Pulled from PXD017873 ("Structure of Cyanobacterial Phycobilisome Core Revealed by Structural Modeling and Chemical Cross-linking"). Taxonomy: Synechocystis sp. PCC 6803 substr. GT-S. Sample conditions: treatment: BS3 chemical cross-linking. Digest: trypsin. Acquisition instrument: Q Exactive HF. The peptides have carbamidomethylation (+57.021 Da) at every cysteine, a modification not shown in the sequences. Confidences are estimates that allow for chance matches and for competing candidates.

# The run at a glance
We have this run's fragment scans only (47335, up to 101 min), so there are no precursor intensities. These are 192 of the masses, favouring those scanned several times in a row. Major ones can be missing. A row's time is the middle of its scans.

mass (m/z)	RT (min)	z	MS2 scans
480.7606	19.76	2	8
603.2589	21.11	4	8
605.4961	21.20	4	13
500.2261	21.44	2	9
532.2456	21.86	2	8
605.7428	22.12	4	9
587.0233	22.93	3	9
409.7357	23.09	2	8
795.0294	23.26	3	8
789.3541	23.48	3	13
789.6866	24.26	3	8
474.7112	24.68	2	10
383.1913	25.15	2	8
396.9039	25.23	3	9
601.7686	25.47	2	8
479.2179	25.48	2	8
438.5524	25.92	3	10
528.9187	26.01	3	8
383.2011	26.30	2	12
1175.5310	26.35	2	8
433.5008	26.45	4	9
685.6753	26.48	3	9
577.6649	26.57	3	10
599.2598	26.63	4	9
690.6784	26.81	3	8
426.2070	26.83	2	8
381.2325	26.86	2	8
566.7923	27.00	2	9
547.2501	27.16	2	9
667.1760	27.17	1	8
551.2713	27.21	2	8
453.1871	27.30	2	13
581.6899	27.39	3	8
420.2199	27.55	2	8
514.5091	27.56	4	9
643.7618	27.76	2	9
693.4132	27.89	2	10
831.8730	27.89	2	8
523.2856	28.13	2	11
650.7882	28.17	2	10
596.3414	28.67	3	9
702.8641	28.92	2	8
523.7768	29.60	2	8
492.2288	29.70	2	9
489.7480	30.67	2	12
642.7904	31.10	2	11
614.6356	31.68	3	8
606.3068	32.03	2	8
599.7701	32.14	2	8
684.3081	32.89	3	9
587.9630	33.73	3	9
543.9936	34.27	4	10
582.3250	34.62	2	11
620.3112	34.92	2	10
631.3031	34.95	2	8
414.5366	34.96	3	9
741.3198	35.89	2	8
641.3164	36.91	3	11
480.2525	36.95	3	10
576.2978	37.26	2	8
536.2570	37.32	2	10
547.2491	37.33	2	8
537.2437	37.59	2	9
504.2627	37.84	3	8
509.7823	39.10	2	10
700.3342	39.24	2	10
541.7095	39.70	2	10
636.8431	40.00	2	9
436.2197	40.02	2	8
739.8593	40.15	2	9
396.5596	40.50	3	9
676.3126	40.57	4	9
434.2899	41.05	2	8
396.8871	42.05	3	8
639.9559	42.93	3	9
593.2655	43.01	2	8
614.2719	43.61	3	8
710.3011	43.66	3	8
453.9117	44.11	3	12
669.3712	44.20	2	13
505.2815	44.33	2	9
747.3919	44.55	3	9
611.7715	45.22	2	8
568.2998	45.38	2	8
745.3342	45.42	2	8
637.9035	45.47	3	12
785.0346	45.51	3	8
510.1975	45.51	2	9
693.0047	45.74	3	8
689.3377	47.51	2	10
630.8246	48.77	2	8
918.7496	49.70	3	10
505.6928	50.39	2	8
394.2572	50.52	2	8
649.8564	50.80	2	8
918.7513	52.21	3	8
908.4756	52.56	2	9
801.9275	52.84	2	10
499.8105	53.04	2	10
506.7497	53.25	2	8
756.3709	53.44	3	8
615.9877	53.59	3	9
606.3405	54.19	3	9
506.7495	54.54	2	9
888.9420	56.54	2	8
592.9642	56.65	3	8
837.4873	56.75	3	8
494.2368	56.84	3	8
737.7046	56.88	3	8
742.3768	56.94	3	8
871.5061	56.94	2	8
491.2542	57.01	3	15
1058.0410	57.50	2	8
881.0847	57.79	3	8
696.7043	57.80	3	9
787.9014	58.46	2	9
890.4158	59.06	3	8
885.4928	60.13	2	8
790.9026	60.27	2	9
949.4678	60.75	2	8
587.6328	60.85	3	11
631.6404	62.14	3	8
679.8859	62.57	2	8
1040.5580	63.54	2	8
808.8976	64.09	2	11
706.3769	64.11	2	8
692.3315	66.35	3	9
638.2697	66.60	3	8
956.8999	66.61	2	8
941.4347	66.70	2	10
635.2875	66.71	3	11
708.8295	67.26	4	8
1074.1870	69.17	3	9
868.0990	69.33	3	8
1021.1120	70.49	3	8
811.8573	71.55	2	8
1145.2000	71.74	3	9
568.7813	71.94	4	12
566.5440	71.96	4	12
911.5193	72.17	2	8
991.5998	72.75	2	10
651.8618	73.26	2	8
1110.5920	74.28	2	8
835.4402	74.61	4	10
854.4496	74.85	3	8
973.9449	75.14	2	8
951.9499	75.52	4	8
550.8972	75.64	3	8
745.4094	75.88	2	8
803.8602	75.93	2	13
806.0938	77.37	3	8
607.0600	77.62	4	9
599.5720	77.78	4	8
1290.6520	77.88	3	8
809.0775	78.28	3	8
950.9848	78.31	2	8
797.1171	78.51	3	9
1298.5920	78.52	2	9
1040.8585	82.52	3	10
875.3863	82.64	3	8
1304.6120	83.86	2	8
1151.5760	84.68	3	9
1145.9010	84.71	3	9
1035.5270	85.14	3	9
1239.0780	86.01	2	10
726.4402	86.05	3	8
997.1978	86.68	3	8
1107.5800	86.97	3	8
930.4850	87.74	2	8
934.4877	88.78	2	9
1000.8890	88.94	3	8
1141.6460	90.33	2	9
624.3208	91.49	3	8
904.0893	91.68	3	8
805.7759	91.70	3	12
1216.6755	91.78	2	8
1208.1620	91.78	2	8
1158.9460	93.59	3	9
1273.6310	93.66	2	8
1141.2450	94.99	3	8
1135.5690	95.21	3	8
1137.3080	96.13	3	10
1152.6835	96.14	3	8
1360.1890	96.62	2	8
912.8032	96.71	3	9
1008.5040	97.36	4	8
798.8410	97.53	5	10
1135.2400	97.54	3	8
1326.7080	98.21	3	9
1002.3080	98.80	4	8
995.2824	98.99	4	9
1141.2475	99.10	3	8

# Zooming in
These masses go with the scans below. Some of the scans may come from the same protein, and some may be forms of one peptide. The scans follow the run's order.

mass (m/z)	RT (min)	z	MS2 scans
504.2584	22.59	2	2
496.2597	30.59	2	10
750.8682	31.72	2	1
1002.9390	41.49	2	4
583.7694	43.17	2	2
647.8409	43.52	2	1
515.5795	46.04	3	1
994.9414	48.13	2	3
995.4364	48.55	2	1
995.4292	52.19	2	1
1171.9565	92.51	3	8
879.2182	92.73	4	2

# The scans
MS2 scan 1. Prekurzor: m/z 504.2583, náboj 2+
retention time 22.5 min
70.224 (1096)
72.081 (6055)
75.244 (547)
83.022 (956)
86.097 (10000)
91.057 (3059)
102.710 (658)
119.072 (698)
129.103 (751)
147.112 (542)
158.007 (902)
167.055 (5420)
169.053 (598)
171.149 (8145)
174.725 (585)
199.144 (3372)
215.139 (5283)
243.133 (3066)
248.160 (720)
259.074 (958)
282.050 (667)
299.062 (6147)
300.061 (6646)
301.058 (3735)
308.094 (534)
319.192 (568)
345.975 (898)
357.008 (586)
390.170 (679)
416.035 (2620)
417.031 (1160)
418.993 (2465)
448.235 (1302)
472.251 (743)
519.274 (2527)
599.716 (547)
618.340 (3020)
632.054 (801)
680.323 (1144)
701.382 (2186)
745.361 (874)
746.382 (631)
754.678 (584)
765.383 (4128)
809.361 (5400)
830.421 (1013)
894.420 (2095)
Possible sequences:
#1 IEM(ox)VAEATK 0.99
From: Slr1258 protein (slr1258, P73798)
Fragment ions: 86.097 is imm. L/I, 72.081 is imm. V, 215.139 is a2, 765.383 is y7, 243.133 is b2, 618.340 is y6, 519.274 is y5, 701.382 is y7-CH4SO, 894.420 is y8, 448.235 is y4, 830.421 is y8-CH4SO, 129.103 is y1-H2O, 248.160 is y2, 390.170 is b3, 319.192 is y3, 147.112 is y1

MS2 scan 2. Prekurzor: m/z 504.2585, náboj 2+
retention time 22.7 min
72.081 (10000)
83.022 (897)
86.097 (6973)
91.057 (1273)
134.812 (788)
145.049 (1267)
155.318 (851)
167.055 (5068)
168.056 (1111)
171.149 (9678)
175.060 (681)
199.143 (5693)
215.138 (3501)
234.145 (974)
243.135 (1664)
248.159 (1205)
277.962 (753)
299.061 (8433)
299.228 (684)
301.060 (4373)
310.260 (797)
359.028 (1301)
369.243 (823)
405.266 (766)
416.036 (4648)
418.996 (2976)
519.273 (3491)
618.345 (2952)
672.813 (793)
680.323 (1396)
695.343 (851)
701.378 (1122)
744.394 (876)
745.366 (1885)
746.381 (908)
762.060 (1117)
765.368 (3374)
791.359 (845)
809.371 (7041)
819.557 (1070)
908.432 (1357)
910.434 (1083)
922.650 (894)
Same precursor as scan 1 and at about the same time. Recurring here: that scan's b2, y2, y5, y6 and y7.
Possible sequences:
#1 IEM(ox)VAEATK 0.98
From: Slr1258 protein (slr1258, P73798)
Fragment ions: 72.081 is imm. V, 86.097 is imm. L/I, 215.138 is a2, 519.273 is y5, 765.368 is y7, 618.345 is y6, 243.135 is b2, 248.159 is y2, 701.378 is y7-CH4SO

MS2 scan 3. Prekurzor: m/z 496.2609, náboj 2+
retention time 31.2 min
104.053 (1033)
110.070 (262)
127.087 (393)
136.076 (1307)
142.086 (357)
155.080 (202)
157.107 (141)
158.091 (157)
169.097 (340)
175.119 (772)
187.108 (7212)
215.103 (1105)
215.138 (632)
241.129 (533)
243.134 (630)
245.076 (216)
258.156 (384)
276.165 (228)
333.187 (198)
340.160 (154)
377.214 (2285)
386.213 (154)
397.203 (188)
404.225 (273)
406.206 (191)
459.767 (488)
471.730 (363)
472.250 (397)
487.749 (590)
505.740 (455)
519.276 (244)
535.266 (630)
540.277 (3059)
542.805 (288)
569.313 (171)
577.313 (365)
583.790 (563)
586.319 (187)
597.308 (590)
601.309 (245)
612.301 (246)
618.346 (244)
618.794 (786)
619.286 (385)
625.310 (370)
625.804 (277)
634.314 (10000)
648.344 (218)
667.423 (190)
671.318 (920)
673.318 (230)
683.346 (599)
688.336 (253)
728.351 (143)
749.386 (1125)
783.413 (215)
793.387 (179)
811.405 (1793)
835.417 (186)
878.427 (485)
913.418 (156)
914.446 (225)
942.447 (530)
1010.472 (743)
Compared with scan 1, the neutral mass is about 15.99 Da lighter. Recurring here: that scan's b2, y5 and y6. Shifted by that mass: that scan's y7 to 749.386, y8 to 878.427.
Possible sequences:
#1 IEMVAEATK 0.90
From: Slr1258 protein (slr1258, P73798)
Fragment ions: 749.386 is y7, 104.053 is imm. M, 215.138 is a2, 243.134 is b2, 487.749 is parent-NH3^2, 878.427 is y8, 519.276 is y5, 618.346 is y6, 673.318 is b6

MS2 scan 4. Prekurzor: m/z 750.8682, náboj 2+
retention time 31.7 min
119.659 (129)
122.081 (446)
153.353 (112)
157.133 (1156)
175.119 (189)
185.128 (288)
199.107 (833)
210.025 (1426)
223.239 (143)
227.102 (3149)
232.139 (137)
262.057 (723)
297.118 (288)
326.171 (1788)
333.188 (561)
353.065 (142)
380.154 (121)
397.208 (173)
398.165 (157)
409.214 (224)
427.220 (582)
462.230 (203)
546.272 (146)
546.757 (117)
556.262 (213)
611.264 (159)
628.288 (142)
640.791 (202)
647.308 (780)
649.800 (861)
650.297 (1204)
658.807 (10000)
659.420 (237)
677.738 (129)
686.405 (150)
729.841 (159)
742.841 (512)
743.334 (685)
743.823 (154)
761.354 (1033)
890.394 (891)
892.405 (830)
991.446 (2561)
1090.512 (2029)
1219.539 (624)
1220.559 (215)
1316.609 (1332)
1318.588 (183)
Possible sequences:
#1 AIPEVTENGQETGR 0.99
From: Slr1258 protein (slr1258, P73798)
Fragment ions: 658.807 is y12^2, 227.102 is int. PE, 991.446 is y9, 1090.512 is y10, 326.171 is int. PEV, 1316.609 is y12, 650.297 is y12-NH3^2, 157.133 is a2, 761.354 is y7, 890.394 is y8, 649.800 is y12-H2O^2, 199.107 is int. PE-CO, 647.308 is y6, 427.220 is int. PEVT, 333.188 is y3, 185.128 is b2, 556.262 is int. PEVTE, 462.230 is y4, 175.119 is y1, 232.139 is y2

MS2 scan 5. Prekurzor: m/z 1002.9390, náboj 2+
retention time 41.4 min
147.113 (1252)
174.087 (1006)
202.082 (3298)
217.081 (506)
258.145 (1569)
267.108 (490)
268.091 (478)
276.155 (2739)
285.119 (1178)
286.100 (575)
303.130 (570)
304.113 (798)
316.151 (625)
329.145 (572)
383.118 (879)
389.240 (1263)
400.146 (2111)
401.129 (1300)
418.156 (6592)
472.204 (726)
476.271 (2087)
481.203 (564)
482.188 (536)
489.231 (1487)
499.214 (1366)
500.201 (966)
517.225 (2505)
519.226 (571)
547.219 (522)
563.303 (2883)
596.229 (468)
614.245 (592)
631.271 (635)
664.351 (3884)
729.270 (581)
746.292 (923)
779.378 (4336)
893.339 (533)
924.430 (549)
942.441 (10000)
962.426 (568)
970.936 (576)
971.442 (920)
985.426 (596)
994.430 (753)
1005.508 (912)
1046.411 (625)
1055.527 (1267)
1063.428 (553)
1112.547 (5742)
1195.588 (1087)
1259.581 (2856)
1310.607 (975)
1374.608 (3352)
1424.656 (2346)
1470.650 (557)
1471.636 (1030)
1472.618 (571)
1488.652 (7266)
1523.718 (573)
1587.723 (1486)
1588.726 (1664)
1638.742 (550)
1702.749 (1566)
Possible sequences:
#1 NSTDVNDM(ox)GIYDTSSIEK 0.99
From: Slr1258 protein (slr1258, P73798)
Fragment ions: 942.441 is y8, 1488.652 is y13, 418.156 is b4, 1112.547 is y10, 779.378 is y7, 664.351 is y6, 1374.608 is y12, 202.082 is b2, 563.303 is y5, 1259.581 is y11, 276.155 is y2, 517.225 is b5, 1424.656 is y13-CH4SO, 400.146 is b4-H2O, 476.271 is y4, 1588.726 is y14+i, 258.145 is y2-H2O, 1702.749 is y15, 489.231 is a5, 1587.723 is y14, 499.214 is b5-H2O, 401.129 is b4-NH3, 1055.527 is y9, 389.240 is y3, 147.113 is y1, 285.119 is b3-H2O, 1195.588 is y11-CH4SO, 1471.636 is y13-NH3, 174.087 is a2, 1310.607 is y12-CH4SO, 500.201 is b5-NH3, 746.292 is b7, 971.442 is parent-CH4SO^2+i, 304.113 is int. STD, 994.430 is parent-NH3^2, 631.271 is b6, 316.151 is int. TDV, 1046.411 is b10-NH3, 614.245 is b6-NH3, 729.270 is b7-NH3, 970.936 is parent-CH4SO^2, 286.100 is b3-NH3, 1523.718 is y14-CH4SO, 329.145 is int. DVN, 303.130 is b3, 1470.650 is y13-H2O, 1063.428 is b10, 1638.742 is y15-CH4SO, 924.430 is y8-H2O, 893.339 is b8, 217.081 is int. TD

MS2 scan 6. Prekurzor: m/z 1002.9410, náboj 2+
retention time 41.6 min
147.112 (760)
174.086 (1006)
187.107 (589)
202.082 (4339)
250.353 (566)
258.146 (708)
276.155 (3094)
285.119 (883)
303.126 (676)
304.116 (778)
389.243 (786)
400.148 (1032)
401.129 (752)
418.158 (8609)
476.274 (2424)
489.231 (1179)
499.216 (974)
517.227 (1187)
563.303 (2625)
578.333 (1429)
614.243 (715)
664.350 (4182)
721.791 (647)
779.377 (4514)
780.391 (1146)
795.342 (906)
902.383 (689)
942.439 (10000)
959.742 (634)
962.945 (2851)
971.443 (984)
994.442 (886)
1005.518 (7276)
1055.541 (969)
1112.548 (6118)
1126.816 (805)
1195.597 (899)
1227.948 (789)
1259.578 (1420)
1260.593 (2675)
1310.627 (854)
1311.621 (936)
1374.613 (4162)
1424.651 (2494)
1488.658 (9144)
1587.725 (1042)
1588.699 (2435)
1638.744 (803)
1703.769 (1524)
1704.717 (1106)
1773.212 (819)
Same precursor as scan 5 and at about the same time. Shared peaks include that scan's y7, y8, y9, y10, y11, y12, y13 and y14.
Possible sequences:
#1 NSTDVNDM(ox)GIYDTSSIEK 0.99
From: Slr1258 protein (slr1258, P73798)
Fragment ions: 942.439 is y8, 1488.658 is y13, 418.158 is b4, 1112.548 is y10, 779.377 is y7, 202.082 is b2, 664.350 is y6, 1374.613 is y12, 276.155 is y2, 563.303 is y5, 1424.651 is y13-CH4SO, 476.274 is y4, 1259.578 is y11, 517.227 is b5, 489.231 is a5, 1587.725 is y14, 400.148 is b4-H2O, 174.086 is a2, 499.216 is b5-H2O, 1055.541 is y9, 994.442 is parent-NH3^2, 285.119 is b3-H2O, 1638.744 is y15-CH4SO, 389.243 is y3, 304.116 is int. STD, 147.112 is y1, 401.129 is b4-NH3, 614.243 is b6-NH3, 258.146 is y2-H2O, 303.126 is b3

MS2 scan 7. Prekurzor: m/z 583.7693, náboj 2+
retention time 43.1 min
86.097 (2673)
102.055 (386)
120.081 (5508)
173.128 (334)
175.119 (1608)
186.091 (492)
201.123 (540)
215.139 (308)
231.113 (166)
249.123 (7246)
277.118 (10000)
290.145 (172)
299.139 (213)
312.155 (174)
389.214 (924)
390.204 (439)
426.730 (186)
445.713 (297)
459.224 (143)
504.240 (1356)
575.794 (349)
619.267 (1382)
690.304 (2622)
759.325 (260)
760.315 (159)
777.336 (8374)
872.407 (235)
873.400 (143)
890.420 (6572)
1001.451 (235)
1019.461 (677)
Possible sequences:
#1 FEISADDVDR 0.99
From: Slr1258 protein (slr1258, P73798)
Fragment ions: 277.118 is b2, 777.336 is y7, 249.123 is a2, 890.420 is y8, 120.081 is imm. F, 86.097 is imm. L/I, 690.304 is y6, 175.119 is y1, 619.267 is y5, 504.240 is y4, 389.214 is y3, 1019.461 is y9, 201.123 is int. IS, 390.204 is b3, 102.055 is imm. E, 173.128 is int. IS-CO, 445.713 is y8^2, 759.325 is y7-H2O, 1001.451 is y9-H2O, 872.407 is y8-H2O, 290.145 is y2, 760.315 is b7-H2O, 459.224 is b4-H2O, 873.400 is y8-NH3

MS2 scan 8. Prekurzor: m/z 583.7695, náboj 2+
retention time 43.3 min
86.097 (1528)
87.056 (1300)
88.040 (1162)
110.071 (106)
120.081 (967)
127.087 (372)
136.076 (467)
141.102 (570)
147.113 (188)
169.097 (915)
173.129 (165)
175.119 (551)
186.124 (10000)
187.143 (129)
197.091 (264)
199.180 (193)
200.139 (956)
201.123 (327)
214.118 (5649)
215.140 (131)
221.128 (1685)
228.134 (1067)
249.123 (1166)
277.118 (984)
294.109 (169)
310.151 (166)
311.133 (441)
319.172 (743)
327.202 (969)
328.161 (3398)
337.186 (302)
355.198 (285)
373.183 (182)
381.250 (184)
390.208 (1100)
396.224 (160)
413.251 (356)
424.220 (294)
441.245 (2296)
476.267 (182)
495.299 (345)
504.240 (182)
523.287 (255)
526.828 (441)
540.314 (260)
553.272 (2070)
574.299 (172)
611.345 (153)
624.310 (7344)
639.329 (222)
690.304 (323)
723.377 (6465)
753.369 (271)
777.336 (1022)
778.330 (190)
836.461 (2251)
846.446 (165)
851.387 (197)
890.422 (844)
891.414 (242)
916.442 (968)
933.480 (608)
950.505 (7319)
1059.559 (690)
Same precursor as scan 7 and at about the same time. Recurring here: scan 7's b2, y1, y4, y6, y7 and y8.
Possible sequences:
#1 FEISADDVDR 0.90
From: Slr1258 protein (slr1258, P73798)
Fragment ions: 86.097 is imm. L/I, 249.123 is a2, 88.040 is imm. D, 777.336 is y7, 277.118 is b2, 120.081 is imm. F, 890.422 is y8, 175.119 is y1, 690.304 is y6, 778.330 is b7, 504.240 is y4
Likely interfering peptide: NVNLVAYAGSR, 2+, precursor 582.31. Ions: 214.118 is b2, 319.172 is y3, 328.161 is b3, 390.208 is y4, 441.245 is b4, 540.314 is b5, 553.272 is y5, 624.310 is y6, 723.377 is y7, 836.461 is y8, 950.505 is y9

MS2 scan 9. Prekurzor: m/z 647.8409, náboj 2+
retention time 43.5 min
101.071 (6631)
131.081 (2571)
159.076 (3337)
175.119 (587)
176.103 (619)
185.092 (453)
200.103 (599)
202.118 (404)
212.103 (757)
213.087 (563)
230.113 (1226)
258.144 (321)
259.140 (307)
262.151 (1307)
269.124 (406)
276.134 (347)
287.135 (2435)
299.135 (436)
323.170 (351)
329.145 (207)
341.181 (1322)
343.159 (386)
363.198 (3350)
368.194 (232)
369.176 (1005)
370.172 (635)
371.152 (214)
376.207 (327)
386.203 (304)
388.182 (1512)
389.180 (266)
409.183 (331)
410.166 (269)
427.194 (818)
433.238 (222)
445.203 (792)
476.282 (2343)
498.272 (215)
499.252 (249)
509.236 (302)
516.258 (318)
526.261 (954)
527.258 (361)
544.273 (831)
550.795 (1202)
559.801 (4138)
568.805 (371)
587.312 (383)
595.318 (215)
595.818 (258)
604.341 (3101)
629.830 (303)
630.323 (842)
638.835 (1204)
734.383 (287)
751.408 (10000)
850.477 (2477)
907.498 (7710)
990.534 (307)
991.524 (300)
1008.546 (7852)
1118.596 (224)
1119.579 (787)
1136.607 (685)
Possible sequences:
#1 SAQTGVFQITSR 0.99
From: Slr1258 protein (slr1258, P73798)
Fragment ions: 751.408 is y6, 1008.546 is y9, 907.498 is y8, 101.071 is imm. Q, 559.801 is y10-H2O^2, 363.198 is y3, 159.076 is b2, 604.341 is y5, 131.081 is a2, 850.477 is y7, 287.135 is b3, 476.282 is y4, 388.182 is b4, 262.151 is y2, 230.113 is int. QT, 638.835 is parent-H2O^2, 526.261 is b6-H2O, 544.273 is b6, 427.194 is b5-H2O, 445.203 is b5, 1119.579 is y10-NH3, 212.103 is int. QT-H2O, 1136.607 is y10, 370.172 is b4-H2O, 200.103 is int. AQ, 175.119 is y1, 269.124 is b3-H2O, 202.118 is int. QT-CO, 587.312 is y5-NH3, 568.805 is y10^2, 276.134 is int. FQ, 376.207 is y6^2, 258.144 is int. TGV, 259.140 is a3, 990.534 is y9-H2O, 386.203 is int. QTGV, 991.524 is y9-NH3, 734.383 is y6-NH3, 595.818 is y11-H2O^2+i, 1118.596 is y10-H2O, 595.318 is y11-H2O^2, 371.152 is b4-NH3

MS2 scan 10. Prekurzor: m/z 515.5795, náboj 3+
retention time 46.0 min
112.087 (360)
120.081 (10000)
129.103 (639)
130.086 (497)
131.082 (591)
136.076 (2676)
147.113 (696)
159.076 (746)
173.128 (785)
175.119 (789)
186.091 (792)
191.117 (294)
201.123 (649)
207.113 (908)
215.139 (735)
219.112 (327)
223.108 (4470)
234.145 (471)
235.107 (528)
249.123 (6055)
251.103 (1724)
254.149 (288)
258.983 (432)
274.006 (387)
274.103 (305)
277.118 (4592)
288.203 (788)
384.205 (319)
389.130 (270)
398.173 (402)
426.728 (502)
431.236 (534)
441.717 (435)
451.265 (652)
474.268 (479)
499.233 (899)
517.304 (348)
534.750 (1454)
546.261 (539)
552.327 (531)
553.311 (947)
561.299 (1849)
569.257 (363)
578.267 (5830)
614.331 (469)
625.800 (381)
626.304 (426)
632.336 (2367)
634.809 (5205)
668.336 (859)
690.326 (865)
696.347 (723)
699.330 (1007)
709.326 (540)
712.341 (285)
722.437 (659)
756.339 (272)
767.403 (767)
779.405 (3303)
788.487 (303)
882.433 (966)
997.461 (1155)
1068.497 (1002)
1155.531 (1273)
Against scan 8, this peptide measures about 378.19 Da heavier. Shared peaks include that scan's b2. Moved by the same mass: scan 8's y1 to 553.311 (y4 here), y4 to 882.433 (y7 here), y6 to 1068.497 (y9 here), y7 to 1155.531 (y10 here).
Possible sequences:
#1 FEISADDVDRYSK 0.99
From: Slr1258 protein (slr1258, P73798)
Fragment ions: 120.081 is imm. F, 249.123 is a2, 578.267 is y10^2, 634.809 is y11^2, 277.118 is b2, 136.076 is imm. Y, 534.750 is y9^2, 1155.531 is y10, 997.461 is y8, 699.330 is y12^2, 1068.497 is y9, 882.433 is y7, 553.311 is y4, 499.233 is y8^2, 690.326 is y12-H2O^2, 668.336 is y5, 173.128 is int. IS-CO, 767.403 is y6, 159.076 is int. SA, 147.113 is y1, 201.123 is int. IS, 129.103 is y1-H2O, 131.082 is int. SA-CO, 130.086 is y1-NH3, 234.145 is y2, 441.717 is y7^2, 626.304 is y11-H2O^2+i, 625.800 is y11-H2O^2, 569.257 is y10-H2O^2, 112.087 is imm. R-NH3, 384.205 is y6^2, 274.103 is int. SAD, 389.130 is int. SADD
Likely interfering peptide: SYFASGELR, 2+, precursor 515.25. Ions: 175.119 is y1, 251.103 is b2, 288.203 is y2, 398.173 is b3, 474.268 is y4, 561.299 is y5, 632.336 is y6, 779.405 is y7

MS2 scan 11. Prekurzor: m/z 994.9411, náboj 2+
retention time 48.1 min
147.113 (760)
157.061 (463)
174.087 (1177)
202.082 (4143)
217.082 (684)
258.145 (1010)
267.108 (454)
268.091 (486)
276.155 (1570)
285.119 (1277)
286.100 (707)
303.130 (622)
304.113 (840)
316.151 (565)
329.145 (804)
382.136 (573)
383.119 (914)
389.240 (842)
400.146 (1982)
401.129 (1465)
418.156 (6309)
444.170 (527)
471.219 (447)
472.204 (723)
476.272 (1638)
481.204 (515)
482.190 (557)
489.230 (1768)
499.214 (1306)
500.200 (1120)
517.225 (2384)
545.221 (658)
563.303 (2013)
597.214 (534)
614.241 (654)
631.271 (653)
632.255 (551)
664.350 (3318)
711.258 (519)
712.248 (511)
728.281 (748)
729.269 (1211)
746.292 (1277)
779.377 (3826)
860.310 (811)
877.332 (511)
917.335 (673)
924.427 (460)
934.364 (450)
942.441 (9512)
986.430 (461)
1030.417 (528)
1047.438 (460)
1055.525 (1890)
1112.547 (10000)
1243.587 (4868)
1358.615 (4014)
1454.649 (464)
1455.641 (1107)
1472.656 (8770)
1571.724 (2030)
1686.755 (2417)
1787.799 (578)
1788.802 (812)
Compared with scan 5, the neutral mass is about 16.00 Da lighter. The peaks in common include that scan's y3, y4, y5, y6, y7, y8, y9 and y10. Moved by the same mass: scan 5's b8 to 877.332, b10 to 1047.438, y11 to 1243.587, y12 to 1358.615, y13 to 1472.656.
Possible sequences:
#1 NSTDVNDMGIYDTSSIEK 0.99
From: Slr1258 protein (slr1258, P73798)
Fragment ions: 1112.547 is y10, 942.441 is y8, 1472.656 is y13, 418.156 is b4, 1243.587 is y11, 202.082 is b2, 1358.615 is y12, 779.377 is y7, 664.350 is y6, 1686.755 is y15, 517.225 is b5, 1571.724 is y14, 563.303 is y5, 400.146 is b4-H2O, 1055.525 is y9, 489.230 is a5, 476.272 is y4, 276.155 is y2, 401.129 is b4-NH3, 499.214 is b5-H2O, 285.119 is b3-H2O, 746.292 is b7, 729.269 is b7-NH3, 174.087 is a2, 500.200 is b5-NH3, 1455.641 is y13-NH3, 258.145 is y2-H2O, 389.240 is y3, 304.113 is int. STD, 1788.802 is y16+i, 860.310 is b8-NH3, 329.145 is int. DVN, 147.113 is y1, 728.281 is b7-H2O, 286.100 is b3-NH3, 217.082 is int. TD, 917.335 is b9-NH3, 614.241 is b6-NH3, 631.271 is b6, 303.130 is b3, 1787.799 is y16, 316.151 is int. TDV, 1030.417 is b10-NH3, 444.170 is int. DVND, 877.332 is b8, 1454.649 is y13-H2O, 986.430 is parent-NH3^2, 924.427 is y8-H2O, 1047.438 is b10, 934.364 is b9

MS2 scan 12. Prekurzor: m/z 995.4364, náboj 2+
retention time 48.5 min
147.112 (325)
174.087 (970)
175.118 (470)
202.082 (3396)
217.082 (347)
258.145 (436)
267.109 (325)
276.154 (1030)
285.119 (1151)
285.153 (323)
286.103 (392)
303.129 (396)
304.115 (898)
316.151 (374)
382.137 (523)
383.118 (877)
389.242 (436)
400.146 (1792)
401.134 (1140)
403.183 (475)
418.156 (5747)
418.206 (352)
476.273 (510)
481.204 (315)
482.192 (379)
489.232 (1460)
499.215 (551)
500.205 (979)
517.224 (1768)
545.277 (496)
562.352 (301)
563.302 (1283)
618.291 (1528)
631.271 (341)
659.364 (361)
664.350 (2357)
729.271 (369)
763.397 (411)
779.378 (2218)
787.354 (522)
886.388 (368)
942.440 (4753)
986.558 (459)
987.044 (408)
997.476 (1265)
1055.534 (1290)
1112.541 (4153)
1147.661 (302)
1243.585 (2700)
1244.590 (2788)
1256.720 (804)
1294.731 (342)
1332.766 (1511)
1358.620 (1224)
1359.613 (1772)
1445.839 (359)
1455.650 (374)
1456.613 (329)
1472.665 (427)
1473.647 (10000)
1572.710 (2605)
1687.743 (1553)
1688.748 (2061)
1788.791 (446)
Compared with scan 11, this peptide measures about 0.99 Da heavier. Recurring here: scan 11's y5, y6, y7, y8, y9, y10, y11 and y12. Moved by the same mass: that scan's y13 to 1473.647, y14 to 1572.710, y15 to 1687.743, y16 to 1788.791.
Possible sequences:
#1 NSTDVN(deam)DMGIYDTSSIEK 0.90
From: Slr1258 protein (slr1258, P73798)
Fragment ions: 1473.647 is y13, 418.156 is b4, 942.440 is y8, 1112.541 is y10, 202.082 is b2, 1244.590 is y11+i, 1243.585 is y11, 1572.710 is y14, 664.350 is y6, 779.378 is y7, 1688.748 is y15+i, 400.146 is b4-H2O, 1359.613 is y12+i, 517.224 is b5, 1687.743 is y15, 489.232 is a5, 1055.534 is y9, 563.302 is y5, 1358.620 is y12, 285.119 is b3-H2O, 401.134 is b4-NH3, 276.154 is y2, 500.205 is b5-NH3, 174.087 is a2, 304.115 is int. STD, 499.215 is b5-H2O, 476.273 is y4, 403.183 is int. STDV, 1788.791 is y16, 258.145 is y2-H2O, 389.242 is y3, 303.129 is b3, 286.103 is b3-NH3, 316.151 is int. TDV, 1455.650 is y13-H2O, 729.271 is b7-H2O, 886.388 is y16-NH3^2, 217.082 is int. TD, 1456.613 is y13-NH3, 147.112 is y1

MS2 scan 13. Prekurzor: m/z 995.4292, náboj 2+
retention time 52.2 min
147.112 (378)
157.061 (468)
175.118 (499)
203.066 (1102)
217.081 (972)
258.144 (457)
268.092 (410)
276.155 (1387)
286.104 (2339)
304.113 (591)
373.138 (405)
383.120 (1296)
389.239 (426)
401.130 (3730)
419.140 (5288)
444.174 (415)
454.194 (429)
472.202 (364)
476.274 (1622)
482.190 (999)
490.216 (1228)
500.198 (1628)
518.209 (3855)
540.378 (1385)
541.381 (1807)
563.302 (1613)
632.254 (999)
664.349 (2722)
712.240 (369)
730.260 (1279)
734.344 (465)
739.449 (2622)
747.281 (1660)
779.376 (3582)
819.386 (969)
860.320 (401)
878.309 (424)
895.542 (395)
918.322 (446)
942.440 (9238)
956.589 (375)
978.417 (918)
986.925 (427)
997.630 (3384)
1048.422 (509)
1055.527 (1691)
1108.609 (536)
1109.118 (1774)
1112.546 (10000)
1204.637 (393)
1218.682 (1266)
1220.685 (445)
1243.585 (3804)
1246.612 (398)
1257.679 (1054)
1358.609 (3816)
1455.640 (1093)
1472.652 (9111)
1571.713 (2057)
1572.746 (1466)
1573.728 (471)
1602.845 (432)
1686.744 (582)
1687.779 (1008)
The same precursor as scan 12, but 4 min later. A modification may sit on another residue here, which would move the fragments between the two sites. The peaks in common include that scan's y5, y6, y7, y8, y9, y10, y11 and y12.
Possible sequences:
#1 N(deam)STDVNDMGIYDTSSIEK 0.99
From: Slr1258 protein (slr1258, P73798)
Fragment ions: 1112.546 is y10, 942.440 is y8, 1472.652 is y13, 419.140 is b4, 518.209 is b5, 1358.609 is y12, 1243.585 is y11, 401.130 is b4-H2O, 779.376 is y7, 664.349 is y6, 286.104 is b3-H2O, 1571.713 is y14, 1055.527 is y9, 747.281 is b7, 500.198 is b5-H2O, 476.274 is y4, 563.302 is y5, 276.155 is y2, 490.216 is a5, 203.066 is b2, 1455.640 is y13-NH3, 632.254 is b6, 217.081 is int. TD, 304.113 is b3, 1686.744 is y15, 1048.422 is b10, 258.144 is y2-H2O, 918.322 is b9-NH3, 986.925 is parent-NH3^2, 389.239 is y3, 878.309 is b8, 444.174 is int. DVND, 147.112 is y1

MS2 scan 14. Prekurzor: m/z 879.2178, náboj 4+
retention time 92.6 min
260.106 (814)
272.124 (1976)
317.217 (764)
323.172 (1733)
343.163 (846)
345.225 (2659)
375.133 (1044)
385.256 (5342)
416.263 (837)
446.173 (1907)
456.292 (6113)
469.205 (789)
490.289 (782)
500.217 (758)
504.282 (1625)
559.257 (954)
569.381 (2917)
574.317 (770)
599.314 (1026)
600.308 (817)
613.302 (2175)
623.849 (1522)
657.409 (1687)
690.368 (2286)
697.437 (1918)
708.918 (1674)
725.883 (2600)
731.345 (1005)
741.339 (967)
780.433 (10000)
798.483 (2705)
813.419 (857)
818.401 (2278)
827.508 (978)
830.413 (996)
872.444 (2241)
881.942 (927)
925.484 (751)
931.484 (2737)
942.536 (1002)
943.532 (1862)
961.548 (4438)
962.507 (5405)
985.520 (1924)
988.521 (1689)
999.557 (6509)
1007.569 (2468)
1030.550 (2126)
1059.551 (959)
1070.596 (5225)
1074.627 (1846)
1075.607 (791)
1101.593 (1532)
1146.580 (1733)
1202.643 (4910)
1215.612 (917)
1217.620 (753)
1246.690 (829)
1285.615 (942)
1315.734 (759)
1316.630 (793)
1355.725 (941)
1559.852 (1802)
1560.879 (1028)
Possible sequences:
#1 LSQEATELINEGINLTVEPPQYLYTQLAPLR 0.90
From: Slr1258 protein (slr1258, P73798)
Fragment ions: 780.433 is y13^2, 456.292 is y4, 385.256 is y3, 961.548 is y8, 569.381 is y5, 798.483 is y7, 872.444 is b8, 985.520 is b9, 697.437 is y6, 943.532 is y8-H2O, 1074.627 is y9, 1559.852 is y13, 323.172 is int. PPQ, 741.339 is b7-H2O, 1285.615 is b12

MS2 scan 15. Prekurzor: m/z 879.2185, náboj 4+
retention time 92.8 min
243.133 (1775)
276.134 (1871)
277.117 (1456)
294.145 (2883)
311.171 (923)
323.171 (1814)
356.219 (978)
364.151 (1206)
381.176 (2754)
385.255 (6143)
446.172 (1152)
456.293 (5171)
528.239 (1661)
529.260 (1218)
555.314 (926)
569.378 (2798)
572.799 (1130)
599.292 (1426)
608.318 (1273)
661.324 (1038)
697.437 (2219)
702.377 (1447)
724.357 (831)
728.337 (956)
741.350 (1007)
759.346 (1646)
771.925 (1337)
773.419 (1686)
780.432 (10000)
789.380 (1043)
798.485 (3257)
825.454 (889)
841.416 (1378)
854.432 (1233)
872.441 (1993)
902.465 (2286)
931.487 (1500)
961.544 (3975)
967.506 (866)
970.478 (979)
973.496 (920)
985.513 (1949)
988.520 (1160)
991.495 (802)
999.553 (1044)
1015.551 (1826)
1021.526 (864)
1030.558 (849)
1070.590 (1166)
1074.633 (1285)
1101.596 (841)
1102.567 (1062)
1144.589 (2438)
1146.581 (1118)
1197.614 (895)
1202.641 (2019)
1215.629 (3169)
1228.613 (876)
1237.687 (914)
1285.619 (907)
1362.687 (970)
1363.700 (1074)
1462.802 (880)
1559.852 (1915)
The same precursor as scan 14 and at about the same time. Shared peaks include scan 14's y4, y5, y6, y7, y8, y9, y13 and y13^2.
Possible sequences:
#1 LSQEATELINEGINLTVEPPQYLYTQLAPLR 0.99
From: Slr1258 protein (slr1258, P73798)
Fragment ions: 780.432 is y13^2, 385.255 is y3, 456.293 is y4, 961.544 is y8, 798.485 is y7, 569.378 is y5, 697.437 is y6, 872.441 is b8, 985.513 is b9, 1559.852 is y13, 323.171 is int. PPQ, 243.133 is int. EL, 759.346 is b7, 771.925 is y13-NH3^2, 1074.633 is y9, 854.432 is b8-H2O, 529.260 is b5, 741.350 is b7-H2O, 356.219 is int. ELI, 311.171 is b3-H2O, 1237.687 is y10, 1285.619 is b12, 1462.802 is y12, 1228.613 is b11, 967.506 is b9-H2O

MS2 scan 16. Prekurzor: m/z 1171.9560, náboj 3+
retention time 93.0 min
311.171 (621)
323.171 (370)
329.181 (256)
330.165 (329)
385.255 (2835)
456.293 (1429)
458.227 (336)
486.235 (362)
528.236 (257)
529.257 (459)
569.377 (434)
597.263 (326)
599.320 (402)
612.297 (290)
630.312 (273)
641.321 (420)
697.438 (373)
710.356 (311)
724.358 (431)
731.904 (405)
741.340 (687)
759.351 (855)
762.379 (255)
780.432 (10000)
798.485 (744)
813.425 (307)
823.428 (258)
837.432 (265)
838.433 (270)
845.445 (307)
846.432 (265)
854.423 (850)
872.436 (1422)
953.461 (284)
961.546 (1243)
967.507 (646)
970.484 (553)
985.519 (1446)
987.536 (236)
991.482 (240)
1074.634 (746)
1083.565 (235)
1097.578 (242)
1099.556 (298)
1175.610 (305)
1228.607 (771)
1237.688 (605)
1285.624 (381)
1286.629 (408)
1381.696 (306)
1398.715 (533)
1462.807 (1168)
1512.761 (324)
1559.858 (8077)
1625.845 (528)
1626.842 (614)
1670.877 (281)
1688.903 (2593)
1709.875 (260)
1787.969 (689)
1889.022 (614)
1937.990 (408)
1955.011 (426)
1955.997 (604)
The same neutral mass as scan 15, at another charge and at about the same time. Recurring here: that scan's y6, y7, y8, y9, y10, y12, y13 and y13^2.
Possible sequences:
#1 LSQEATELINEGINLTVEPPQYLYTQLAPLR 0.99
From: Slr1258 protein (slr1258, P73798)
Fragment ions: 780.432 is y13^2, 1559.858 is y13, 385.255 is y3, 1688.903 is y14, 985.519 is b9, 456.293 is y4, 872.436 is b8, 961.546 is y8, 1462.807 is y12, 759.351 is b7, 854.423 is b8-H2O, 1228.607 is b11, 1074.634 is y9, 798.485 is y7, 1787.969 is y15, 741.340 is b7-H2O, 967.507 is b9-H2O, 311.171 is b3-H2O, 1626.842 is b15+i, 1889.022 is y16, 1237.688 is y10, 1398.715 is b13, 1625.845 is b15, 529.257 is b5, 569.377 is y5, 1955.011 is b18, 1286.629 is b12+i, 1937.990 is b18-NH3, 731.904 is y12^2, 599.320 is int. PPQYL, 1285.624 is b12, 697.438 is y6, 323.171 is int. PPQ, 486.235 is int. PPQY, 458.227 is b4, 330.165 is int. TVE, 1512.761 is b14, 1381.696 is b13-NH3, 1099.556 is b10, 612.297 is b6-H2O, 1670.877 is y14-H2O, 630.312 is b6, 1709.875 is b16-NH3, 329.181 is b3, 762.379 is int. PPQYLY

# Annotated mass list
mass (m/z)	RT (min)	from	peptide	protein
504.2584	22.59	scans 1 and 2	IEM(ox)VAEATK	Slr1258 protein (P73798)
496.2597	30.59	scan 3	IEMVAEATK	Slr1258 protein (P73798)
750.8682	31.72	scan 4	AIPEVTENGQETGR	Slr1258 protein (P73798)
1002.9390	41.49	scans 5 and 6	NSTDVNDM(ox)GIYDTSSIEK	Slr1258 protein (P73798)
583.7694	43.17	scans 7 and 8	FEISADDVDR	Slr1258 protein (P73798)
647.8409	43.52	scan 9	SAQTGVFQITSR	Slr1258 protein (P73798)
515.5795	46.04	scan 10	FEISADDVDRYSK	Slr1258 protein (P73798)
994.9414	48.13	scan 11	NSTDVNDMGIYDTSSIEK	Slr1258 protein (P73798)
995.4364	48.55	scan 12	NSTDVN(deam)DMGIYDTSSIEK	Slr1258 protein (P73798)
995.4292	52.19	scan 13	N(deam)STDVNDMGIYDTSSIEK	Slr1258 protein (P73798)
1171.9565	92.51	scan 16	LSQEATELINEGINLTVEPPQYLYTQLAPLR	Slr1258 protein (P73798)
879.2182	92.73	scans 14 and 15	LSQEATELINEGINLTVEPPQYLYTQLAPLR	Slr1258 protein (P73798)

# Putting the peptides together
- Scans 1, 2, 3, 4, 5, 6, 7, 8, 9, 10, 11, 12, 13, 14, 15 and 16: 7 peptides of Slr1258 protein (slr1258, P73798). These scans cover residues 112-125, 135-187 and 209-238 of its 251 residues.